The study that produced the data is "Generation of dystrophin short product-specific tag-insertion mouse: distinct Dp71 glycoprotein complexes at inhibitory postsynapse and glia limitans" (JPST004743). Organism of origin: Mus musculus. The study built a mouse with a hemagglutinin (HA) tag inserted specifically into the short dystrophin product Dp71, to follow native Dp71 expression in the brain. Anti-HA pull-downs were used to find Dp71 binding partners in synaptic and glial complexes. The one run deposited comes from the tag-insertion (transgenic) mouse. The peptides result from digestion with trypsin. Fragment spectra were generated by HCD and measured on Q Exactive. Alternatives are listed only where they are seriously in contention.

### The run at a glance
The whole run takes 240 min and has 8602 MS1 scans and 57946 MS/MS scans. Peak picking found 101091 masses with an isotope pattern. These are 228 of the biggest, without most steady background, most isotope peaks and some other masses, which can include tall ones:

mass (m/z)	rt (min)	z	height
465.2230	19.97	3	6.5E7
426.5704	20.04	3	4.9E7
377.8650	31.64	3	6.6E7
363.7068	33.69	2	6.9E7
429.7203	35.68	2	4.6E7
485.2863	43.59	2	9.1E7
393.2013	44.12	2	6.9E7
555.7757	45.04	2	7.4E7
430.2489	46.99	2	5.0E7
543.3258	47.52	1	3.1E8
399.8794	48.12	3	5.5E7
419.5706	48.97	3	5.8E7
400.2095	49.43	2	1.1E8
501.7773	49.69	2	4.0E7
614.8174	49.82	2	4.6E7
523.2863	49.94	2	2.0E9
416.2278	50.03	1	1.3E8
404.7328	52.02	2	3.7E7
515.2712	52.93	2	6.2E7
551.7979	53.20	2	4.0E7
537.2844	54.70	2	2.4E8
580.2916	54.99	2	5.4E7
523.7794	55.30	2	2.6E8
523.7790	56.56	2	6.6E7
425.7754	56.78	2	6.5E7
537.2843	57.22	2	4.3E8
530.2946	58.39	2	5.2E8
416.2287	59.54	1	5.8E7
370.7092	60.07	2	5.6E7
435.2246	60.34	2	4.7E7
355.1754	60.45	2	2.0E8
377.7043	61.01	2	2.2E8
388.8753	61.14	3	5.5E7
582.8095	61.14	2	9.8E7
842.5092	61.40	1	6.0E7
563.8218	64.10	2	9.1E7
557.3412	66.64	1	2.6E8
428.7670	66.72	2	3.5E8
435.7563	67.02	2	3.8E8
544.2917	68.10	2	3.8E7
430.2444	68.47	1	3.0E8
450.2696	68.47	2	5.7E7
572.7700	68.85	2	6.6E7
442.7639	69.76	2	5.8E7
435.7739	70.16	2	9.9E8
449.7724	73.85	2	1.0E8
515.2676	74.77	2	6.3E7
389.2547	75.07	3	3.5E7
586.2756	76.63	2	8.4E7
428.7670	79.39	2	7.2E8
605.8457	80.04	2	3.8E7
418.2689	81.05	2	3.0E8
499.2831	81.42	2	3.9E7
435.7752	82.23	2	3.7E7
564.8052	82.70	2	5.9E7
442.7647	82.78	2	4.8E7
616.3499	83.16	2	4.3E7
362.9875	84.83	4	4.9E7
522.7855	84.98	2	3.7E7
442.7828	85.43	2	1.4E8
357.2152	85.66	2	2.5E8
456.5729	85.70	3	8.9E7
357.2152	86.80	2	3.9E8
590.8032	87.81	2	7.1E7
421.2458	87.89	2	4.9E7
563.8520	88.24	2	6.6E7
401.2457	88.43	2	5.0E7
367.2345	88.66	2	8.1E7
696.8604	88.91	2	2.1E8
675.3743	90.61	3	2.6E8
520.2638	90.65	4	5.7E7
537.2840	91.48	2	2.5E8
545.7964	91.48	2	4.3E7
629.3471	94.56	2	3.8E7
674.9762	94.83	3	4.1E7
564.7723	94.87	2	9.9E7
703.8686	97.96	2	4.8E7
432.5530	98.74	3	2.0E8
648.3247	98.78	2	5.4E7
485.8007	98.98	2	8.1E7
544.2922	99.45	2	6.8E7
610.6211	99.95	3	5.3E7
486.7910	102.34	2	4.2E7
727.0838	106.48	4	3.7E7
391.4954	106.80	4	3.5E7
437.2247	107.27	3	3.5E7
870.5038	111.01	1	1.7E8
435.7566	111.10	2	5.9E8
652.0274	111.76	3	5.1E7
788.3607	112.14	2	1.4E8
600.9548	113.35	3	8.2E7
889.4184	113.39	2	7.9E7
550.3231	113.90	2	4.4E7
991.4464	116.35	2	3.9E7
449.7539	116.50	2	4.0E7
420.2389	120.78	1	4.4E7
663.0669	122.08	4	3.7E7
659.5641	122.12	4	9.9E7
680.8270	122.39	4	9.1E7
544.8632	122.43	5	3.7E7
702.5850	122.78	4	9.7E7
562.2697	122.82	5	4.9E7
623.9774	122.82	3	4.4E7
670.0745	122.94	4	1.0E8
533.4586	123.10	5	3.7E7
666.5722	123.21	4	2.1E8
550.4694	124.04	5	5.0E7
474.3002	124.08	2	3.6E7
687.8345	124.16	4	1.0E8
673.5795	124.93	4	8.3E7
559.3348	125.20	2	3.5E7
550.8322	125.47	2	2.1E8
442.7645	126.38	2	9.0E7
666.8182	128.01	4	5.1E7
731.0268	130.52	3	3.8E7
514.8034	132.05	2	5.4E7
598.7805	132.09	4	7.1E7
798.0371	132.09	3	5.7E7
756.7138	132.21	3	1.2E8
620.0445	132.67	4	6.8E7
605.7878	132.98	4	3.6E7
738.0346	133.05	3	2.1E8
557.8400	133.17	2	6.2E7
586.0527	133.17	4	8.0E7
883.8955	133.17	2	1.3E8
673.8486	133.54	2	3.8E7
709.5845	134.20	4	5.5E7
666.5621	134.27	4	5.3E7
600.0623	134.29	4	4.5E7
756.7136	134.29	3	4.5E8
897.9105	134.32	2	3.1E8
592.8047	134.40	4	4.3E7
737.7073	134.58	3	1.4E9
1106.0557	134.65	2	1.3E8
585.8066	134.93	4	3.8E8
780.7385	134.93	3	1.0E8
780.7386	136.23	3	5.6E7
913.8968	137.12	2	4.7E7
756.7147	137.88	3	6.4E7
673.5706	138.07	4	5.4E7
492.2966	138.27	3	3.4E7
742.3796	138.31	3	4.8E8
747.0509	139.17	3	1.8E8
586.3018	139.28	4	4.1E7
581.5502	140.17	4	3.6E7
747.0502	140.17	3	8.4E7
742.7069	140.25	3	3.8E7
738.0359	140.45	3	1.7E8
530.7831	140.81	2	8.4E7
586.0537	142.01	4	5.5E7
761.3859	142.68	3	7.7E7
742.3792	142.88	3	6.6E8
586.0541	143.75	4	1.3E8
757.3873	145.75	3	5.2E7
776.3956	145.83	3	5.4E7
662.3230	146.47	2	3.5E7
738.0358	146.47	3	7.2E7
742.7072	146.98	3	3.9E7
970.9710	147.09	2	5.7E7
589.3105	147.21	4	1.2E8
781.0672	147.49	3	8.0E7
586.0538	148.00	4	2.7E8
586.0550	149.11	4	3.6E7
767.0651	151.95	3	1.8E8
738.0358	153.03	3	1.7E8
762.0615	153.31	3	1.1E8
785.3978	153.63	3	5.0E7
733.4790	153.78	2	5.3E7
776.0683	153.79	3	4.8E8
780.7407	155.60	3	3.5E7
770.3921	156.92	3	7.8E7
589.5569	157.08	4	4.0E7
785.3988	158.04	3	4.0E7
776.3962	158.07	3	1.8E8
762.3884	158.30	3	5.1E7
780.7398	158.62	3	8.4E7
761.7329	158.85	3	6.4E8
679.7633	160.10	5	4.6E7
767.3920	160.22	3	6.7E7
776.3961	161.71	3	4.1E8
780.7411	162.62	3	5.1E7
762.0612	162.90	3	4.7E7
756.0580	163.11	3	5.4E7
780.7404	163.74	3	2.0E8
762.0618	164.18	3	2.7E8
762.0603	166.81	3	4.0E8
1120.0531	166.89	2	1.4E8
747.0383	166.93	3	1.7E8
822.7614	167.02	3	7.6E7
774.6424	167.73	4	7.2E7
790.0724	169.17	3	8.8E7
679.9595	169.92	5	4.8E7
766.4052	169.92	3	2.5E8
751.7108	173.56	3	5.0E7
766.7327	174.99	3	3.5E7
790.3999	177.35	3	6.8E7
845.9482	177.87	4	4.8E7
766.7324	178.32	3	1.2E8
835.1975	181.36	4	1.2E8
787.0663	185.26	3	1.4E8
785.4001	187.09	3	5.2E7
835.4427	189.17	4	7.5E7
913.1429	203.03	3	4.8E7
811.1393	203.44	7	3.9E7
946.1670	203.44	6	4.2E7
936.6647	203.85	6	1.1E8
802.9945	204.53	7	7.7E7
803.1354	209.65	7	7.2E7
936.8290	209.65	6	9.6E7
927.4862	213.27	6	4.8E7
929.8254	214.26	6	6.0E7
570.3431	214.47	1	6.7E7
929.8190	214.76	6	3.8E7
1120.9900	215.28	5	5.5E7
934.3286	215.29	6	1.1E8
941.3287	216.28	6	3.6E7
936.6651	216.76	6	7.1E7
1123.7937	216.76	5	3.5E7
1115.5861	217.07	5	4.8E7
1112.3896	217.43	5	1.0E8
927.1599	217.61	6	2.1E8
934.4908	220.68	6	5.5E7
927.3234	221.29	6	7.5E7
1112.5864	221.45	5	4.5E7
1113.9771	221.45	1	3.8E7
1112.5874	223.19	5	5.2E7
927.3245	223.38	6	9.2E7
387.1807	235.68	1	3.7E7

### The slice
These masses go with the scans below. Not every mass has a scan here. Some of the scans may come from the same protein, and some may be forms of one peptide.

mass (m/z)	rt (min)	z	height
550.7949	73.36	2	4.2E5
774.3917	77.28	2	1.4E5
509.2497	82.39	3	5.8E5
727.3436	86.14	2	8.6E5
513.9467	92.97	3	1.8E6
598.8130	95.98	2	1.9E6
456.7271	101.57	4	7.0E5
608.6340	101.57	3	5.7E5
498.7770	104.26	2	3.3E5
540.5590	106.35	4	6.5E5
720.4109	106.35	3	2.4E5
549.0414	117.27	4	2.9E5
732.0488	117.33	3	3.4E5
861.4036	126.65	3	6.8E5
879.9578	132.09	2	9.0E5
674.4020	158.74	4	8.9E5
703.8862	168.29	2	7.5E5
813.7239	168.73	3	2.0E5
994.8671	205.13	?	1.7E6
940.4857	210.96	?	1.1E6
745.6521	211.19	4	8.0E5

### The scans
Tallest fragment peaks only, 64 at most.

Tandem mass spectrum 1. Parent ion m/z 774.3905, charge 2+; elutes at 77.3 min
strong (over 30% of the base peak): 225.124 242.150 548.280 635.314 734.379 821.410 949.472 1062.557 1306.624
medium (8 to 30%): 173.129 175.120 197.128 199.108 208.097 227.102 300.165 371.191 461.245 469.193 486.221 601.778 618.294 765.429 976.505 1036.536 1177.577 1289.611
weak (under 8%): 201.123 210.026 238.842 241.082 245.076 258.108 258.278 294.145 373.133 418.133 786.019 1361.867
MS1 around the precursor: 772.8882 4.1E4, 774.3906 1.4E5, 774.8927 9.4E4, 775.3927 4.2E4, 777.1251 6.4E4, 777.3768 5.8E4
Sequence: LQEDLQSVSSGSQR(me) 0.35
Source protein: Diacylglycerol kinase iota (Dgki, D3YWQ0), if the peptide is right
Identified fragments:
225.124	b2-NH3
242.150	b2
245.076	int. ED
258.108	int. QE
300.165	y2-NH3
371.191	b3
373.133	int. QED
461.245	y4
469.193	b4-NH3
486.221	b4
548.280	y5
618.294	y6-NH3
635.314	y6
734.379	y7
821.410	y8
949.472	y9
1062.557	y10
1177.577	y11
1289.611	y12-NH3
1306.624	y12

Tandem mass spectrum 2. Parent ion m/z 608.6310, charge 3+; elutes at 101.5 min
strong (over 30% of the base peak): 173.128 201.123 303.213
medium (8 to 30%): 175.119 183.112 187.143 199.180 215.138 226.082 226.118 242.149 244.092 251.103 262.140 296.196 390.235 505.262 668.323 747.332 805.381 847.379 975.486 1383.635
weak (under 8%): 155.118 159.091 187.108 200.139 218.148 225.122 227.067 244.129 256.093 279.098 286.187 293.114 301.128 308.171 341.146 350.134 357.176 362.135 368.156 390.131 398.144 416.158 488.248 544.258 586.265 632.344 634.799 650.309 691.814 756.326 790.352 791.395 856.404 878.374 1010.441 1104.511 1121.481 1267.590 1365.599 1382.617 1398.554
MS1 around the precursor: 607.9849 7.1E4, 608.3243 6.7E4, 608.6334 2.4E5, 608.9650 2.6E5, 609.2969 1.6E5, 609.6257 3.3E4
Sequence: ISLQDYEGLHYDKDK 0.99
Source protein: Diacylglycerol kinase iota (Dgki, D3YWQ0)
Identified fragments:
173.128	a2
183.112	b2-H2O
187.108	y3-NH3++
201.123	b2
242.149	int. LQ
244.092	int. QD
244.129	y2-H2O
251.103	int. DY-CO
262.140	y2
279.098	int. DY
293.114	int. YE
296.196	b3-H2O
301.128	int. HY
308.171	int. GLH
350.134	int. YEG
357.176	int. LQD
390.235	y3
416.158	int. HYD
488.248	y8++
505.262	y4
544.258	y9-NH3++
650.309	y5-H2O
668.323	y5
691.814	y11++
747.332	y12-NH3++
805.381	y6
847.379	y14-NH3++
975.486	y8
1267.590	y10
1365.599	y11-NH3
1382.617	y11

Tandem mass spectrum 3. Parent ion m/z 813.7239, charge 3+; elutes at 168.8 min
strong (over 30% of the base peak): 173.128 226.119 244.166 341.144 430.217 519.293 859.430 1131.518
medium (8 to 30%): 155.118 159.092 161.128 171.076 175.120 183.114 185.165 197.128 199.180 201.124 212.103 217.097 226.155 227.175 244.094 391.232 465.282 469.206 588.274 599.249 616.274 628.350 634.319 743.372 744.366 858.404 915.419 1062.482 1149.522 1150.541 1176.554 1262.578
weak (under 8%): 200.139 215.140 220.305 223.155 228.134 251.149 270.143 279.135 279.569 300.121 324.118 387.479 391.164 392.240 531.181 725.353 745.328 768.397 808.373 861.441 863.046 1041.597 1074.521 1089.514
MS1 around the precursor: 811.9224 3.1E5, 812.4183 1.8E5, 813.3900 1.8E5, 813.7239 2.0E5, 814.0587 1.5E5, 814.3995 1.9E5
Sequence: LTIHYDN(deam)GFSISTEPQDGAFPK via the M+1 peak 0.90
Source protein: Beta-1-syntrophin (Sntb1, Q99L88)
Identified fragments:
173.128	int. SI-CO
183.114	int. SI-H2O
197.128	b2-H2O
201.124	int. SI
215.140	b2
223.155	int. IH-CO
226.119	int. PQ
226.155	y2-H2O
244.094	int. QD
244.166	y2
251.149	int. IH
341.144	int. PQD
391.164	int. DGAF
391.232	y3
430.217	y8++
465.282	b4
469.206	int. PQDGA
519.293	y5
531.181	int. HYDN(deam)
616.274	int. PQDGAF
628.350	b5
634.319	y6
725.353	b6-H2O
743.372	b6
744.366	y7-H2O
858.404	b7
859.430	y8
915.419	b8
1062.482	b9
1089.514	y10
1131.518	b10-H2O
1149.522	b10
1176.554	y11

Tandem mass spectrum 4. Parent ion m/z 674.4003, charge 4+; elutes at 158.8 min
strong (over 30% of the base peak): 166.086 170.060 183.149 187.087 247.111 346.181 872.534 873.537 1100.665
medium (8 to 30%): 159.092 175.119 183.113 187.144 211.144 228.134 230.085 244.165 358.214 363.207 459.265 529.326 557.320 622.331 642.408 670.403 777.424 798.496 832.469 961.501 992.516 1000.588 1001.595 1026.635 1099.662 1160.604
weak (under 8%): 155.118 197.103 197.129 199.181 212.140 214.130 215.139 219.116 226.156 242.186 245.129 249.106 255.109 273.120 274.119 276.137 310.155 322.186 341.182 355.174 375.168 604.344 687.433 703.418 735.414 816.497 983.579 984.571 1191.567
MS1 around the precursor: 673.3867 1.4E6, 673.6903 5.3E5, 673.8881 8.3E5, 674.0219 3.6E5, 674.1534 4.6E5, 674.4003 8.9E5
Sequence: GRPFVIKPISSPLM(ox)KPLLVFVNPK via the M+1 peak 0.90
Source protein: Diacylglycerol kinase iota (Dgki, D3YWQ0)
Identified fragments:
197.103	b2-NH3
214.130	b2
226.156	y2-H2O
244.165	y2
341.182	y3-NH3
529.326	a5
557.320	b5
604.344	y5
642.408	a6
670.403	b6
703.418	y6
798.496	b7
816.497	y7
1026.635	y9

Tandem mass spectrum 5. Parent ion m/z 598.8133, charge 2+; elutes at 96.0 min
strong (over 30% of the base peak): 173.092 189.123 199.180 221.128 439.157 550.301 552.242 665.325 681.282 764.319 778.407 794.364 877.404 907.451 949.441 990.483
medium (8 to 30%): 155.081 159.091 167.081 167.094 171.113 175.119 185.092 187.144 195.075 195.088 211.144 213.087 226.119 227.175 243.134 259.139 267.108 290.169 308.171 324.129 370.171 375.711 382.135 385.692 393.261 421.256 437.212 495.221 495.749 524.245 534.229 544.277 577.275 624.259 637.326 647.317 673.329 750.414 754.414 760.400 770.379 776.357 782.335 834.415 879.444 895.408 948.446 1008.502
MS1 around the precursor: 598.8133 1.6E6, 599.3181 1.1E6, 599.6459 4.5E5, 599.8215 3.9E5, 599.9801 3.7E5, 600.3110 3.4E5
Sequence: IIGHEDLETAV 0.99
Source protein: Diacylglycerol kinase iota (Dgki, D3YWQ0)
Identified fragments:
171.113	y2-H2O
189.123	y2
199.180	a2
227.175	b2
290.169	y3
308.171	int. IGH
324.129	int. GHE
382.135	int. HED
393.261	a4
421.256	b4
437.212	int. IGHE
439.157	int. GHED
495.221	int. HEDL
495.749	b9-H2O++
550.301	b5
637.326	a6
647.317	y6
665.325	b6
750.414	a7
760.400	b7-H2O
776.357	y7
778.407	b7
895.408	y8-H2O
907.451	b8
990.483	b9-H2O
1008.502	b9

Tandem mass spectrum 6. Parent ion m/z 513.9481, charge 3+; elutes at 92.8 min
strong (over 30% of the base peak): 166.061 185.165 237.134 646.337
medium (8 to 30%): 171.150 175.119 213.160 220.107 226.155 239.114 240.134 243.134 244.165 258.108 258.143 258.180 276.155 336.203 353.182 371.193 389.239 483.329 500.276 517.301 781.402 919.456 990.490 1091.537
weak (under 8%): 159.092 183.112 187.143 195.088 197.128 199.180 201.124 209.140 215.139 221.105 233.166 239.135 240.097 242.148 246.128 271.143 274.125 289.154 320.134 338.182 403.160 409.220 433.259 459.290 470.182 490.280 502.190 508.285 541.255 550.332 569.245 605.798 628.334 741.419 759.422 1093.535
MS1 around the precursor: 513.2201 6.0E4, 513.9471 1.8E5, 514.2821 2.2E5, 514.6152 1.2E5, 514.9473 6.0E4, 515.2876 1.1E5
Sequence: IVVHTAC(cam)IEQLEK 0.99
Source protein: Diacylglycerol kinase iota (Dgki, D3YWQ0)
Identified fragments:
185.165	a2
209.140	int. VH-CO
213.160	b2
215.139	int. IE-CO
237.134	int. VH
239.114	int. HT
240.097	int. EQ-H2O
242.148	int. QL
243.134	int. IE
258.108	int. EQ
258.143	y2-H2O
276.155	y2
336.203	int. VVH
338.182	int. VHT
353.182	int. IEQ-H2O
371.193	int. IEQ
389.239	y3
409.220	int. VHTA
470.182	int. HTAC(cam)
500.276	y4-NH3
517.301	y4
550.332	b5
605.798	y10-H2O++
628.334	y5-H2O
646.337	y5
741.419	y6-H2O
759.422	y6
781.402	b7
919.456	y7
990.490	y8
1091.537	y9

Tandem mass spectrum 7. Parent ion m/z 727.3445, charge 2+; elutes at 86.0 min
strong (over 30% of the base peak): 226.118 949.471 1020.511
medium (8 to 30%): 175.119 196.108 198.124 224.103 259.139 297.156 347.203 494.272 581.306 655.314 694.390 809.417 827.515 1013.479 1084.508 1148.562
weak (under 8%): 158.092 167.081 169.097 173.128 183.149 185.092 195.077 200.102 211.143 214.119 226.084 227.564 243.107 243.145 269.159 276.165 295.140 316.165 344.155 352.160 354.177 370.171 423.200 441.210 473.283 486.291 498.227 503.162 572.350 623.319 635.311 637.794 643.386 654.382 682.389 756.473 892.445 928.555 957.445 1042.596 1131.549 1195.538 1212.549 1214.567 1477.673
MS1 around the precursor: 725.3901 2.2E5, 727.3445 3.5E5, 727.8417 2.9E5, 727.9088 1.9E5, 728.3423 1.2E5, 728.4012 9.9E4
Sequence: GSPQAGM(ox)DLSFATR 0.99
Source protein: Beta-1-syntrophin (Sntb1, Q99L88)
Identified fragments:
158.092	y1-NH3
175.119	y1
214.119	a3
224.103	b3-H2O
259.139	y2-NH3
276.165	y2
297.156	int. PQA
347.203	y3
352.160	b4-H2O
354.177	int. PQAG
370.171	b4
423.200	b5-H2O
441.210	b5
494.272	y4
498.227	b6
581.306	y5
623.319	y12-CH4SO++
655.314	y12++
694.390	y6
809.417	y7
949.471	y9-CH4SO
1013.479	y9
1020.511	y10-CH4SO
1084.508	y10
1148.562	y11-CH4SO
1195.538	y11-NH3
1212.549	y11

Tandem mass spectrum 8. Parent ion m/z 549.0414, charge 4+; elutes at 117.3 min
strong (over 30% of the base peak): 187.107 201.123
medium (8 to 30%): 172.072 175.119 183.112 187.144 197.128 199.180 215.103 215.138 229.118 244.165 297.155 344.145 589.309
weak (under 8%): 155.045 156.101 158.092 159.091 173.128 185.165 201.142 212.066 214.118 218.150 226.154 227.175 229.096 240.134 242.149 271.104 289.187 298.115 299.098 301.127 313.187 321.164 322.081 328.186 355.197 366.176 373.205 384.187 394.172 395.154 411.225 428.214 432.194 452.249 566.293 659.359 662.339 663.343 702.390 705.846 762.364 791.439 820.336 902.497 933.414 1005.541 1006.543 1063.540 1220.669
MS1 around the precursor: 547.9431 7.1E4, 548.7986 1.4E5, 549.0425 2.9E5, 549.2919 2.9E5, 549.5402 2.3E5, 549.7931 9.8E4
Sequence: NGGSLLIQGPGHC(cam)SLLHYAAK 0.90
Source protein: Diacylglycerol kinase iota (Dgki, D3YWQ0)
Identified fragments:
155.045	b2-NH3
172.072	b2
201.123	y2-NH3
212.066	b3-NH3
218.150	y2
229.096	b3
289.187	y3
298.115	b4-H2O
299.098	b4-NH3
452.249	y4
566.293	b12++
589.309	y5
702.390	y6
705.846	y13++
902.497	y8

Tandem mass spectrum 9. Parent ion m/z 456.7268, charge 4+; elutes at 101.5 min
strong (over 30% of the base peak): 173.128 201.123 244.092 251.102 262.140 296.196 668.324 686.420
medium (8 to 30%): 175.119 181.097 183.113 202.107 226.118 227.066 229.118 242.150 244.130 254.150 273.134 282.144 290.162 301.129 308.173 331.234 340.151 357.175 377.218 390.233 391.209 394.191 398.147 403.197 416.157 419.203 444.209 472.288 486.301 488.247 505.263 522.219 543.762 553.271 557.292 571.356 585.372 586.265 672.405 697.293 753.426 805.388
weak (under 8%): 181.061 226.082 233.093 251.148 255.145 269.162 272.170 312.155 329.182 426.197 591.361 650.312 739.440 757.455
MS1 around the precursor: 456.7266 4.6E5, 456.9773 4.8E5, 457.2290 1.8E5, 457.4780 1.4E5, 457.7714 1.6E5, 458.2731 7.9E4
Same neutral mass as scan 2, at another charge and at about the same time. Shared peaks include that scan's b2, y2, y3, y4, y5, y6 and y8++.
Sequence: ISLQDYEGLHYDKDK 0.99
Source protein: Diacylglycerol kinase iota (Dgki, D3YWQ0)
Identified fragments:
173.128	a2
183.113	b2-H2O
201.123	b2
242.150	int. LQ
244.092	int. QD
244.130	y2-H2O
251.148	int. LH
262.140	y2
273.134	int. HY-CO
296.196	b3-H2O
301.129	int. HY
308.173	int. GLH
329.182	int. SLQ
357.175	int. LQD
390.233	y3
394.191	y6-H2O++
403.197	y6++
416.157	int. HYD
444.209	int. SLQD
488.247	y8++
505.263	y4
522.219	int. YDKD
543.762	y9-H2O++
557.292	b5
650.312	y5-H2O
668.324	y5
805.388	y6

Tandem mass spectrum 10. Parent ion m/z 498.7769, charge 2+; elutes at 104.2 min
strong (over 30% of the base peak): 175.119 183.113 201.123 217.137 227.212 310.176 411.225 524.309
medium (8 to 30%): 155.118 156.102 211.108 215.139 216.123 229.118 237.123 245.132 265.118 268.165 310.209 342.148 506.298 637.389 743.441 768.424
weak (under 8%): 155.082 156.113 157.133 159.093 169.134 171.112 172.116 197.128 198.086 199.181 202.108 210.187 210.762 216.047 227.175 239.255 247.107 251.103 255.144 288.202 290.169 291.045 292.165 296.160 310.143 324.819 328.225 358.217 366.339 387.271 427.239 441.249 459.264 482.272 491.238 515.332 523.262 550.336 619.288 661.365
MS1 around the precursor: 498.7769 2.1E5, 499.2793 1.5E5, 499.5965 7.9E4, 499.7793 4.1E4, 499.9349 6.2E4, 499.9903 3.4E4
Sequence: EVMLLTYK 0.98
Source protein: Diacylglycerol kinase iota (Dgki, D3YWQ0)
Identified fragments:
197.128	int. LT-H2O
199.181	int. LL-CO
201.123	a2
211.108	b2-H2O
215.139	int. LT
217.137	int. ML-CO
227.175	int. LL
229.118	b2
237.123	int. TY-CO
245.132	int. ML
247.107	int. TY-H2O
265.118	int. TY
292.165	y2-H2O
310.176	y2
328.225	int. LLT
342.148	b3-H2O
358.217	int. MLL
411.225	y3
459.264	int. MLLT
506.298	y4-H2O
524.309	y4
637.389	y5
768.424	y6

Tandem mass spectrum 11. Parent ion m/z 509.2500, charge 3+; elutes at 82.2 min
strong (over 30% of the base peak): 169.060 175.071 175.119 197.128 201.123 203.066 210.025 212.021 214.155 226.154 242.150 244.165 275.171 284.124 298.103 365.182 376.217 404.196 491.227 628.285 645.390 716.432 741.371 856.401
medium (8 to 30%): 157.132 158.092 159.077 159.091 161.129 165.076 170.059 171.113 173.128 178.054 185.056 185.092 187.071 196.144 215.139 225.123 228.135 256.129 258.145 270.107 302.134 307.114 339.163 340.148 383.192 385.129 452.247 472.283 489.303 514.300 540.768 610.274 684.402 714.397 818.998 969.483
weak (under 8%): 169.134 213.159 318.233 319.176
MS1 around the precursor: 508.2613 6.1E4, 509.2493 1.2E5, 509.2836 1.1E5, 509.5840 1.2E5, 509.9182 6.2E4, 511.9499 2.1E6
Sequence: EGEIQLDLHSC(cam)PK 0.99
Source protein: Beta-1-syntrophin (Sntb1, Q99L88) (or a close relative)
Identified fragments:
159.077	a2
169.060	b2-H2O
187.071	b2
226.154	y2-H2O
244.165	y2
298.103	b3-H2O
385.129	int. HSC(cam)
404.196	y3
491.227	y4
610.274	y5-H2O
628.285	y5
741.371	y6
856.401	y7
969.483	y8

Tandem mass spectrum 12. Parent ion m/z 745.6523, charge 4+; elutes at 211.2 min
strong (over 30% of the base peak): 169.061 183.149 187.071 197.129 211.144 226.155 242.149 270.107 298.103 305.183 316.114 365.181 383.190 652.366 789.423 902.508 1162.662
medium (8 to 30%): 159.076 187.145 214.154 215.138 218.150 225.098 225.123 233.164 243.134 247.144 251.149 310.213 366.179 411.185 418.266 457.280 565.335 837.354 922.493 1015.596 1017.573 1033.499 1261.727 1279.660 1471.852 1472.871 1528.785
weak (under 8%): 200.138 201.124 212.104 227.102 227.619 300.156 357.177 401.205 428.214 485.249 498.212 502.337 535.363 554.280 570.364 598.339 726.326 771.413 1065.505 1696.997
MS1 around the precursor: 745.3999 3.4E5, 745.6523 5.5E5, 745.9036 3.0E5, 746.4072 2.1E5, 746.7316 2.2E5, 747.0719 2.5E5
Sequence: EGEIQLDLHSC(cam)PKPIVFIIHSFLSAK via the M+1 peak 0.98
Source protein: Beta-1-syntrophin (Sntb1, Q99L88)
Identified fragments:
159.076	a2
169.061	b2-H2O
183.149	int. PI-CO
187.071	b2
200.138	y2-H2O
201.124	y2-NH3
211.144	int. PI
214.154	int. IQ-CO
215.138	int. EI-CO
218.150	y2
225.098	int. HS
225.123	int. EI-H2O
226.155	int. PK
242.149	int. IQ
243.134	int. EI
247.144	int. VF
251.149	int. LH
298.103	b3-H2O
300.156	int. GEI
305.183	y3
310.213	int. PIV
316.114	b3
357.177	int. QLD
366.179	int. DLH
411.185	b4-H2O
418.266	y4
428.214	int. GEIQ
457.280	int. PIVF
485.249	int. IHSF
498.212	int. LHSC(cam)
535.363	int. PKPIV
565.335	y5
570.364	int. PIVFI
652.366	y6
771.413	y7-H2O
789.423	y7
902.508	y8
1015.596	y9
1162.662	y10
1261.727	y11
1471.852	y13
1696.997	y15

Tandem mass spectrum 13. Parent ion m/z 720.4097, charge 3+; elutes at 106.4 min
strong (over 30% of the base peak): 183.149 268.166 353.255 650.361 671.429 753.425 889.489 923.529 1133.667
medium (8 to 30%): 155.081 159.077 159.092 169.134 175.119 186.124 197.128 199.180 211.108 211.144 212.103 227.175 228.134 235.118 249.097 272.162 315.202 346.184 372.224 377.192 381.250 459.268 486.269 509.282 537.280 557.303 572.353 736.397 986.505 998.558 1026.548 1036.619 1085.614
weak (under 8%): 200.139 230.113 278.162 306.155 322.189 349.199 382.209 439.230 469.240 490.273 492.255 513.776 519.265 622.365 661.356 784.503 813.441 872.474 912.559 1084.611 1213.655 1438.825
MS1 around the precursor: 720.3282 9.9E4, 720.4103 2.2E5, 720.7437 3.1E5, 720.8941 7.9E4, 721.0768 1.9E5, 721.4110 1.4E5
Sequence: TGLQHLAPAHPLGLPVANGPAK 0.99
Source protein: Diacylglycerol kinase iota (Dgki, D3YWQ0)
Identified fragments:
155.081	int. GP
159.077	b2
169.134	int. PV-CO
183.149	int. PL-CO
197.128	int. PV
200.139	y2-H2O
211.144	int. PL
235.118	int. HP
268.166	int. PLG
272.162	b3
306.155	int. PAH
315.202	y3
322.189	int. HLA
372.224	y4
377.192	int. APAH
381.250	int. PLGL
382.209	b4-H2O
439.230	int. PVANG
469.240	y5-NH3
486.269	y5
509.282	a5
513.776	b10++
519.265	b5-H2O
537.280	b5
557.303	y6
622.365	a6
650.361	b6
736.397	y8-NH3
753.425	y8
872.474	b9-NH3
889.489	b9
923.529	y10
998.558	b21-NH3++
1026.548	b10
1036.619	y11
1133.667	y12
1438.825	y15

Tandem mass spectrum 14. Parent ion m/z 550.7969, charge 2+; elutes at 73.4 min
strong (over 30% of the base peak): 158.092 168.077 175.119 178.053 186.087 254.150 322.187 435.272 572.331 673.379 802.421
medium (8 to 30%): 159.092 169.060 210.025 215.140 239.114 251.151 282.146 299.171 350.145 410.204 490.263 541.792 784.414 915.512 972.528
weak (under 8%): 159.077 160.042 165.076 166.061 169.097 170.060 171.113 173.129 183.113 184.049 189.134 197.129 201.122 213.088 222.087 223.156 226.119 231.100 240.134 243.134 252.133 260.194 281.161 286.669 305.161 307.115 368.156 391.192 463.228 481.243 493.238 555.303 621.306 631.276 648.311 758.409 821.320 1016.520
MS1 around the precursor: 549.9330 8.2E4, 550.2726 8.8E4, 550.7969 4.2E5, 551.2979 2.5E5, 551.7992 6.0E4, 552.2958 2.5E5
Sequence: QGIETHLFR 0.99
Source protein: Beta-1-syntrophin (Sntb1, Q99L88)
Identified fragments:
158.092	a2
168.077	b2-H2O
169.060	b2-NH3
171.113	int. GI
175.119	y1
186.087	b2
215.140	int. IE-CO
223.156	int. HL-CO
239.114	int. TH
243.134	int. IE
251.151	int. HL
281.161	b3-H2O
282.146	b3-NH3
286.669	y4++
299.171	b3
305.161	y2-NH3
322.187	y2
350.145	int. ETH-H2O
368.156	int. ETH
410.204	b4-H2O
435.272	y3
481.243	int. IETH
541.792	prec-H2O++
555.303	y4-NH3
572.331	y4
648.311	b6-H2O
673.379	y5
784.414	y6-H2O
802.421	y6
915.512	y7
972.528	y8

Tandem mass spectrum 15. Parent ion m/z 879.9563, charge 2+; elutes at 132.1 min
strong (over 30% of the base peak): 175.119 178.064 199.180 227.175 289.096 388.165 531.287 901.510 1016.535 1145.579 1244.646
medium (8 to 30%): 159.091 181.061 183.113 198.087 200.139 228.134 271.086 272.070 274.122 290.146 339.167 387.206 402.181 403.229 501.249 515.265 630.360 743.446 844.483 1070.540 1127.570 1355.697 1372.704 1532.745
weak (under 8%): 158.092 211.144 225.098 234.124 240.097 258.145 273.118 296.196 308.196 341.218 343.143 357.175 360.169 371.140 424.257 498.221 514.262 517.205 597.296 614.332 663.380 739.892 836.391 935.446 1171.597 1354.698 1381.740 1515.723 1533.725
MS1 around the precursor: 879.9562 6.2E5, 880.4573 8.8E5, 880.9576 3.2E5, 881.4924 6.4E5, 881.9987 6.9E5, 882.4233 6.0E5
Sequence: ILC(cam)QVEDGTIVQLDR 0.99
Source protein: Diacylglycerol kinase iota (Dgki, D3YWQ0)
Identified fragments:
158.092	y1-NH3
175.119	y1
199.180	a2
200.139	int. QV-CO
227.175	b2
228.134	int. QV
273.118	y2-NH3
274.122	int. LC(cam)
289.096	int. C(cam)Q
290.146	y2
339.167	int. QVE-H2O
341.218	int. IVQ
357.175	int. QVE
387.206	b3
388.165	int. C(cam)QV
402.181	int. LC(cam)Q
403.229	y3
501.249	int. LC(cam)QV
514.262	y4-NH3
515.265	b4
517.205	int. C(cam)QVE
531.287	y4
614.332	b5
630.360	y5
743.446	y6
844.483	y7
901.510	y8
1016.535	y9
1127.570	y10-H2O
1145.579	y10
1244.646	y11
1354.698	y12-H2O
1372.704	y12
1532.745	y13

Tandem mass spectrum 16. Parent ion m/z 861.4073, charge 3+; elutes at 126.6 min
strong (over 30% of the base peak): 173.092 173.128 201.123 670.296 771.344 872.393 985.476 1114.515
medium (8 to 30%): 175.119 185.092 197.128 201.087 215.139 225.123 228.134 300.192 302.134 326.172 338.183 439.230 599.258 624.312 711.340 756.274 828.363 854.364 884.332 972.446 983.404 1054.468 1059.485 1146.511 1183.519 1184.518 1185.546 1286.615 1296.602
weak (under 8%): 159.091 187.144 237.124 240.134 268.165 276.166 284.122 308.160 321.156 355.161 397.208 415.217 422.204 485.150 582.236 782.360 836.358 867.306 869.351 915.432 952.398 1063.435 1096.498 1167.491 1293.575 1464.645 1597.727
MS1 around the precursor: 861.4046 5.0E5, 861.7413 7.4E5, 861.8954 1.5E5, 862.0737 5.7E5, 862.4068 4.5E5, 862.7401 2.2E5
Sequence: SIVQGC(cam)HNSAELTAEITTAC(cam)TYR 0.99
Source protein: Beta-1-syntrophin (Sntb1, Q99L88)
Identified fragments:
173.092	int. TA
173.128	a2
175.119	y1
187.144	int. LT-CO
197.128	int. LT-H2O
201.087	int. AE
201.123	b2
215.139	int. LT
228.134	int. VQ
284.122	int. TAE-H2O
300.192	b3
302.134	int. TAE
321.156	y2-NH3
338.183	y2
415.217	int. AELT
422.204	y3-NH3
439.230	y3
582.236	y4-NH3
599.258	y4
670.296	y5
771.344	y6
782.360	b7
872.393	y7
985.476	y8
1054.468	b10
1096.498	y9-H2O
1114.515	y9
1183.519	b11
1184.518	b11 iso1
1185.546	y10
1286.615	y11
1296.602	b12
1597.727	b15

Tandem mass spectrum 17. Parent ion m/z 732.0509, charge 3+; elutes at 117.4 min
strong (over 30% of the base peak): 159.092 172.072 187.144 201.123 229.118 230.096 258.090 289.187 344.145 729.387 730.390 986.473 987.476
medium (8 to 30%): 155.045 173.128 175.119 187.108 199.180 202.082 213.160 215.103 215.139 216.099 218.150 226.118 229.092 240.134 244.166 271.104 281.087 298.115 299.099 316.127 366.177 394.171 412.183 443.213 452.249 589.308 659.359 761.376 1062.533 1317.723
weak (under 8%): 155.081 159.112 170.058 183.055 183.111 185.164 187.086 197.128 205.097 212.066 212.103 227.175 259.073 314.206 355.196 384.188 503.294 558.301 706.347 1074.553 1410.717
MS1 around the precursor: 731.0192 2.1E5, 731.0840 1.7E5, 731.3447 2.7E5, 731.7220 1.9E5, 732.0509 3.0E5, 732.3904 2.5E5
Sequence: NGGSLLIQGPGHC(cam)SLLHYAAK via the M+1 peak 0.90
Source protein: Diacylglycerol kinase iota (Dgki, D3YWQ0)
Identified fragments:
155.045	b2-NH3
172.072	b2
201.123	y2-NH3
202.082	int. GGS
212.066	b3-NH3
212.103	int. GPG
218.150	y2
229.092	b3
289.187	y3
298.115	b4-H2O
299.099	b4-NH3
314.206	int. SLL
316.127	b4
412.183	b5-NH3
452.249	y4
589.308	y5
1062.533	y9

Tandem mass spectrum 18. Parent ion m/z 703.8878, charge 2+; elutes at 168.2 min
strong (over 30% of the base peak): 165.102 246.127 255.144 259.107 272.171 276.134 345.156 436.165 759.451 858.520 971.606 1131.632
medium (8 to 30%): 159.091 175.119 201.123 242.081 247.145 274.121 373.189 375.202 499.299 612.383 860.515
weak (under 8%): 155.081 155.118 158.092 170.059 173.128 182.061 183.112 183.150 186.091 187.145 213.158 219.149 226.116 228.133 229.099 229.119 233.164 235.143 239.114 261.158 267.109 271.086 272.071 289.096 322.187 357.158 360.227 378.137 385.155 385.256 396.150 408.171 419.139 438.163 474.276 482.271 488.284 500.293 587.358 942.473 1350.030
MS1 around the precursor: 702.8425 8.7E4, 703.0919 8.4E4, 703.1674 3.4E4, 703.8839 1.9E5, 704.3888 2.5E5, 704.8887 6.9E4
Sequence: FQC(cam)IVFLNIPR 0.99
Source protein: Diacylglycerol kinase iota (Dgki, D3YWQ0)
Identified fragments:
158.092	y1-NH3
175.119	y1
213.158	int. IV
219.149	int. VF-CO
228.133	int. LN
233.164	int. FL-CO
246.127	int. C(cam)I-CO
247.145	int. VF
255.144	y2-NH3
259.107	b2-NH3
261.158	int. FL
272.171	y2
274.121	int. C(cam)I
276.134	b2
289.096	int. QC(cam)
360.227	int. IVF
373.189	int. C(cam)IV
375.202	int. FLN
385.256	y3
408.171	a3
419.139	b3-NH3
436.165	b3
482.271	y4-NH3
488.284	int. FLNI
499.299	y4
612.383	y5
759.451	y6
858.520	y7
971.606	y8
1131.632	y9

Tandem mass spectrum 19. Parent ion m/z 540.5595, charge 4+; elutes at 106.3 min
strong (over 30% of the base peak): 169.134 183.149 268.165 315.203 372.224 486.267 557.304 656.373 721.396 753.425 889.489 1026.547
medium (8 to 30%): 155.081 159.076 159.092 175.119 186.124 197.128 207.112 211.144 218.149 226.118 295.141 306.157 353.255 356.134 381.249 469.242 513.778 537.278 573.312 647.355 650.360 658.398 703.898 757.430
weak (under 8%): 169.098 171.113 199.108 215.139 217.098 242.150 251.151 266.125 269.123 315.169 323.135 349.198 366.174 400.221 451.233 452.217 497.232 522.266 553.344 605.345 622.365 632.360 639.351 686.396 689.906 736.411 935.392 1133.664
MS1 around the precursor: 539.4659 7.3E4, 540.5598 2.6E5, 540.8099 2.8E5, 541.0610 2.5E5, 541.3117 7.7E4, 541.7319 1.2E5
The same neutral mass as scan 13, at another charge and at about the same time. The peaks in common include that scan's b10, b10++, y3, y4, y5, y6, y8 and y12.
Sequence: TGLQHLAPAHPLGLPVANGPAK 0.99
Source protein: Diacylglycerol kinase iota (Dgki, D3YWQ0)
Identified fragments:
155.081	int. GP
159.076	b2
169.098	int. AP
169.134	int. PV-CO
171.113	int. GL
183.149	int. PL-CO
197.128	int. PV
211.144	int. PL
218.149	y2
226.118	int. GPA
242.150	int. LQ
251.151	int. HL
266.125	int. QH
268.165	int. PLG
269.123	int. NGP
306.157	int. PAH
315.203	y3
372.224	y4
381.249	int. PLGL
400.221	b4
469.242	y5-NH3
486.267	y5
513.778	b10++
537.278	b5
557.304	y6
573.312	int. PAHPLG
622.365	a6
639.351	y7-NH3
647.355	b13++
650.360	b6
656.373	y7
703.898	b14++
721.396	b7
753.425	y8
889.489	b9
1026.547	b10
1133.664	y12

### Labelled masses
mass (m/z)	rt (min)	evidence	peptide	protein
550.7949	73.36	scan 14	QGIETHLFR	Sntb1
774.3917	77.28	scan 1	LQEDLQSVSSGSQR(me) (only a guess)	Dgki, if the peptide is right
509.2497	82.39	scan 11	EGEIQLDLHSC(cam)PK	Sntb1 (or a close relative)
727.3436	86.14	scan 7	GSPQAGM(ox)DLSFATR	Sntb1
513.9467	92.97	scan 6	IVVHTAC(cam)IEQLEK	Dgki
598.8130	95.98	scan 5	IIGHEDLETAV	Dgki
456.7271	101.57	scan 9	ISLQDYEGLHYDKDK	Dgki
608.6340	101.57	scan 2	ISLQDYEGLHYDKDK	Dgki
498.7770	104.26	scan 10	EVMLLTYK	Dgki
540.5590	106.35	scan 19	TGLQHLAPAHPLGLPVANGPAK	Dgki
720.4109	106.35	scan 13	TGLQHLAPAHPLGLPVANGPAK	Dgki
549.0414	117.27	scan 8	NGGSLLIQGPGHC(cam)SLLHYAAK	Dgki
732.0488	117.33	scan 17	NGGSLLIQGPGHC(cam)SLLHYAAK via the M+1 peak	Dgki
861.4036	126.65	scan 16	SIVQGC(cam)HNSAELTAEITTAC(cam)TYR	Sntb1
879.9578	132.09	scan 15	ILC(cam)QVEDGTIVQLDR	Dgki
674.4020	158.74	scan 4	GRPFVIKPISSPLM(ox)KPLLVFVNPK via the M+1 peak	Dgki
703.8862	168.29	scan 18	FQC(cam)IVFLNIPR	Dgki
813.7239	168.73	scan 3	LTIHYDN(deam)GFSISTEPQDGAFPK via the M+1 peak	Sntb1
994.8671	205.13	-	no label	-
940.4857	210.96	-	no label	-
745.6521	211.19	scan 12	EGEIQLDLHSC(cam)PKPIVFIIHSFLSAK via the M+1 peak	Sntb1

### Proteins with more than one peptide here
- Scans 2, 4, 5, 6, 8, 9, 10, 13, 15, 17, 18 and 19: 9 peptides of Diacylglycerol kinase iota (Dgki, D3YWQ0). These scans cover residues 135-156, 210-222, 356-379, 480-494, 597-607, 661-668, 726-740, 933-953 and 1040-1050 of its 1050 residues. Scan 1 may belong here too.
- Scans 3, 7, 11, 12, 14 and 16: 6 peptides of Beta-1-syntrophin (Sntb1, Q99L88). These scans cover residues 387-400, 405-413, 426-448, 454-475 and 504-529 of its 537 residues. 1 of the peptides could also come from a close relative.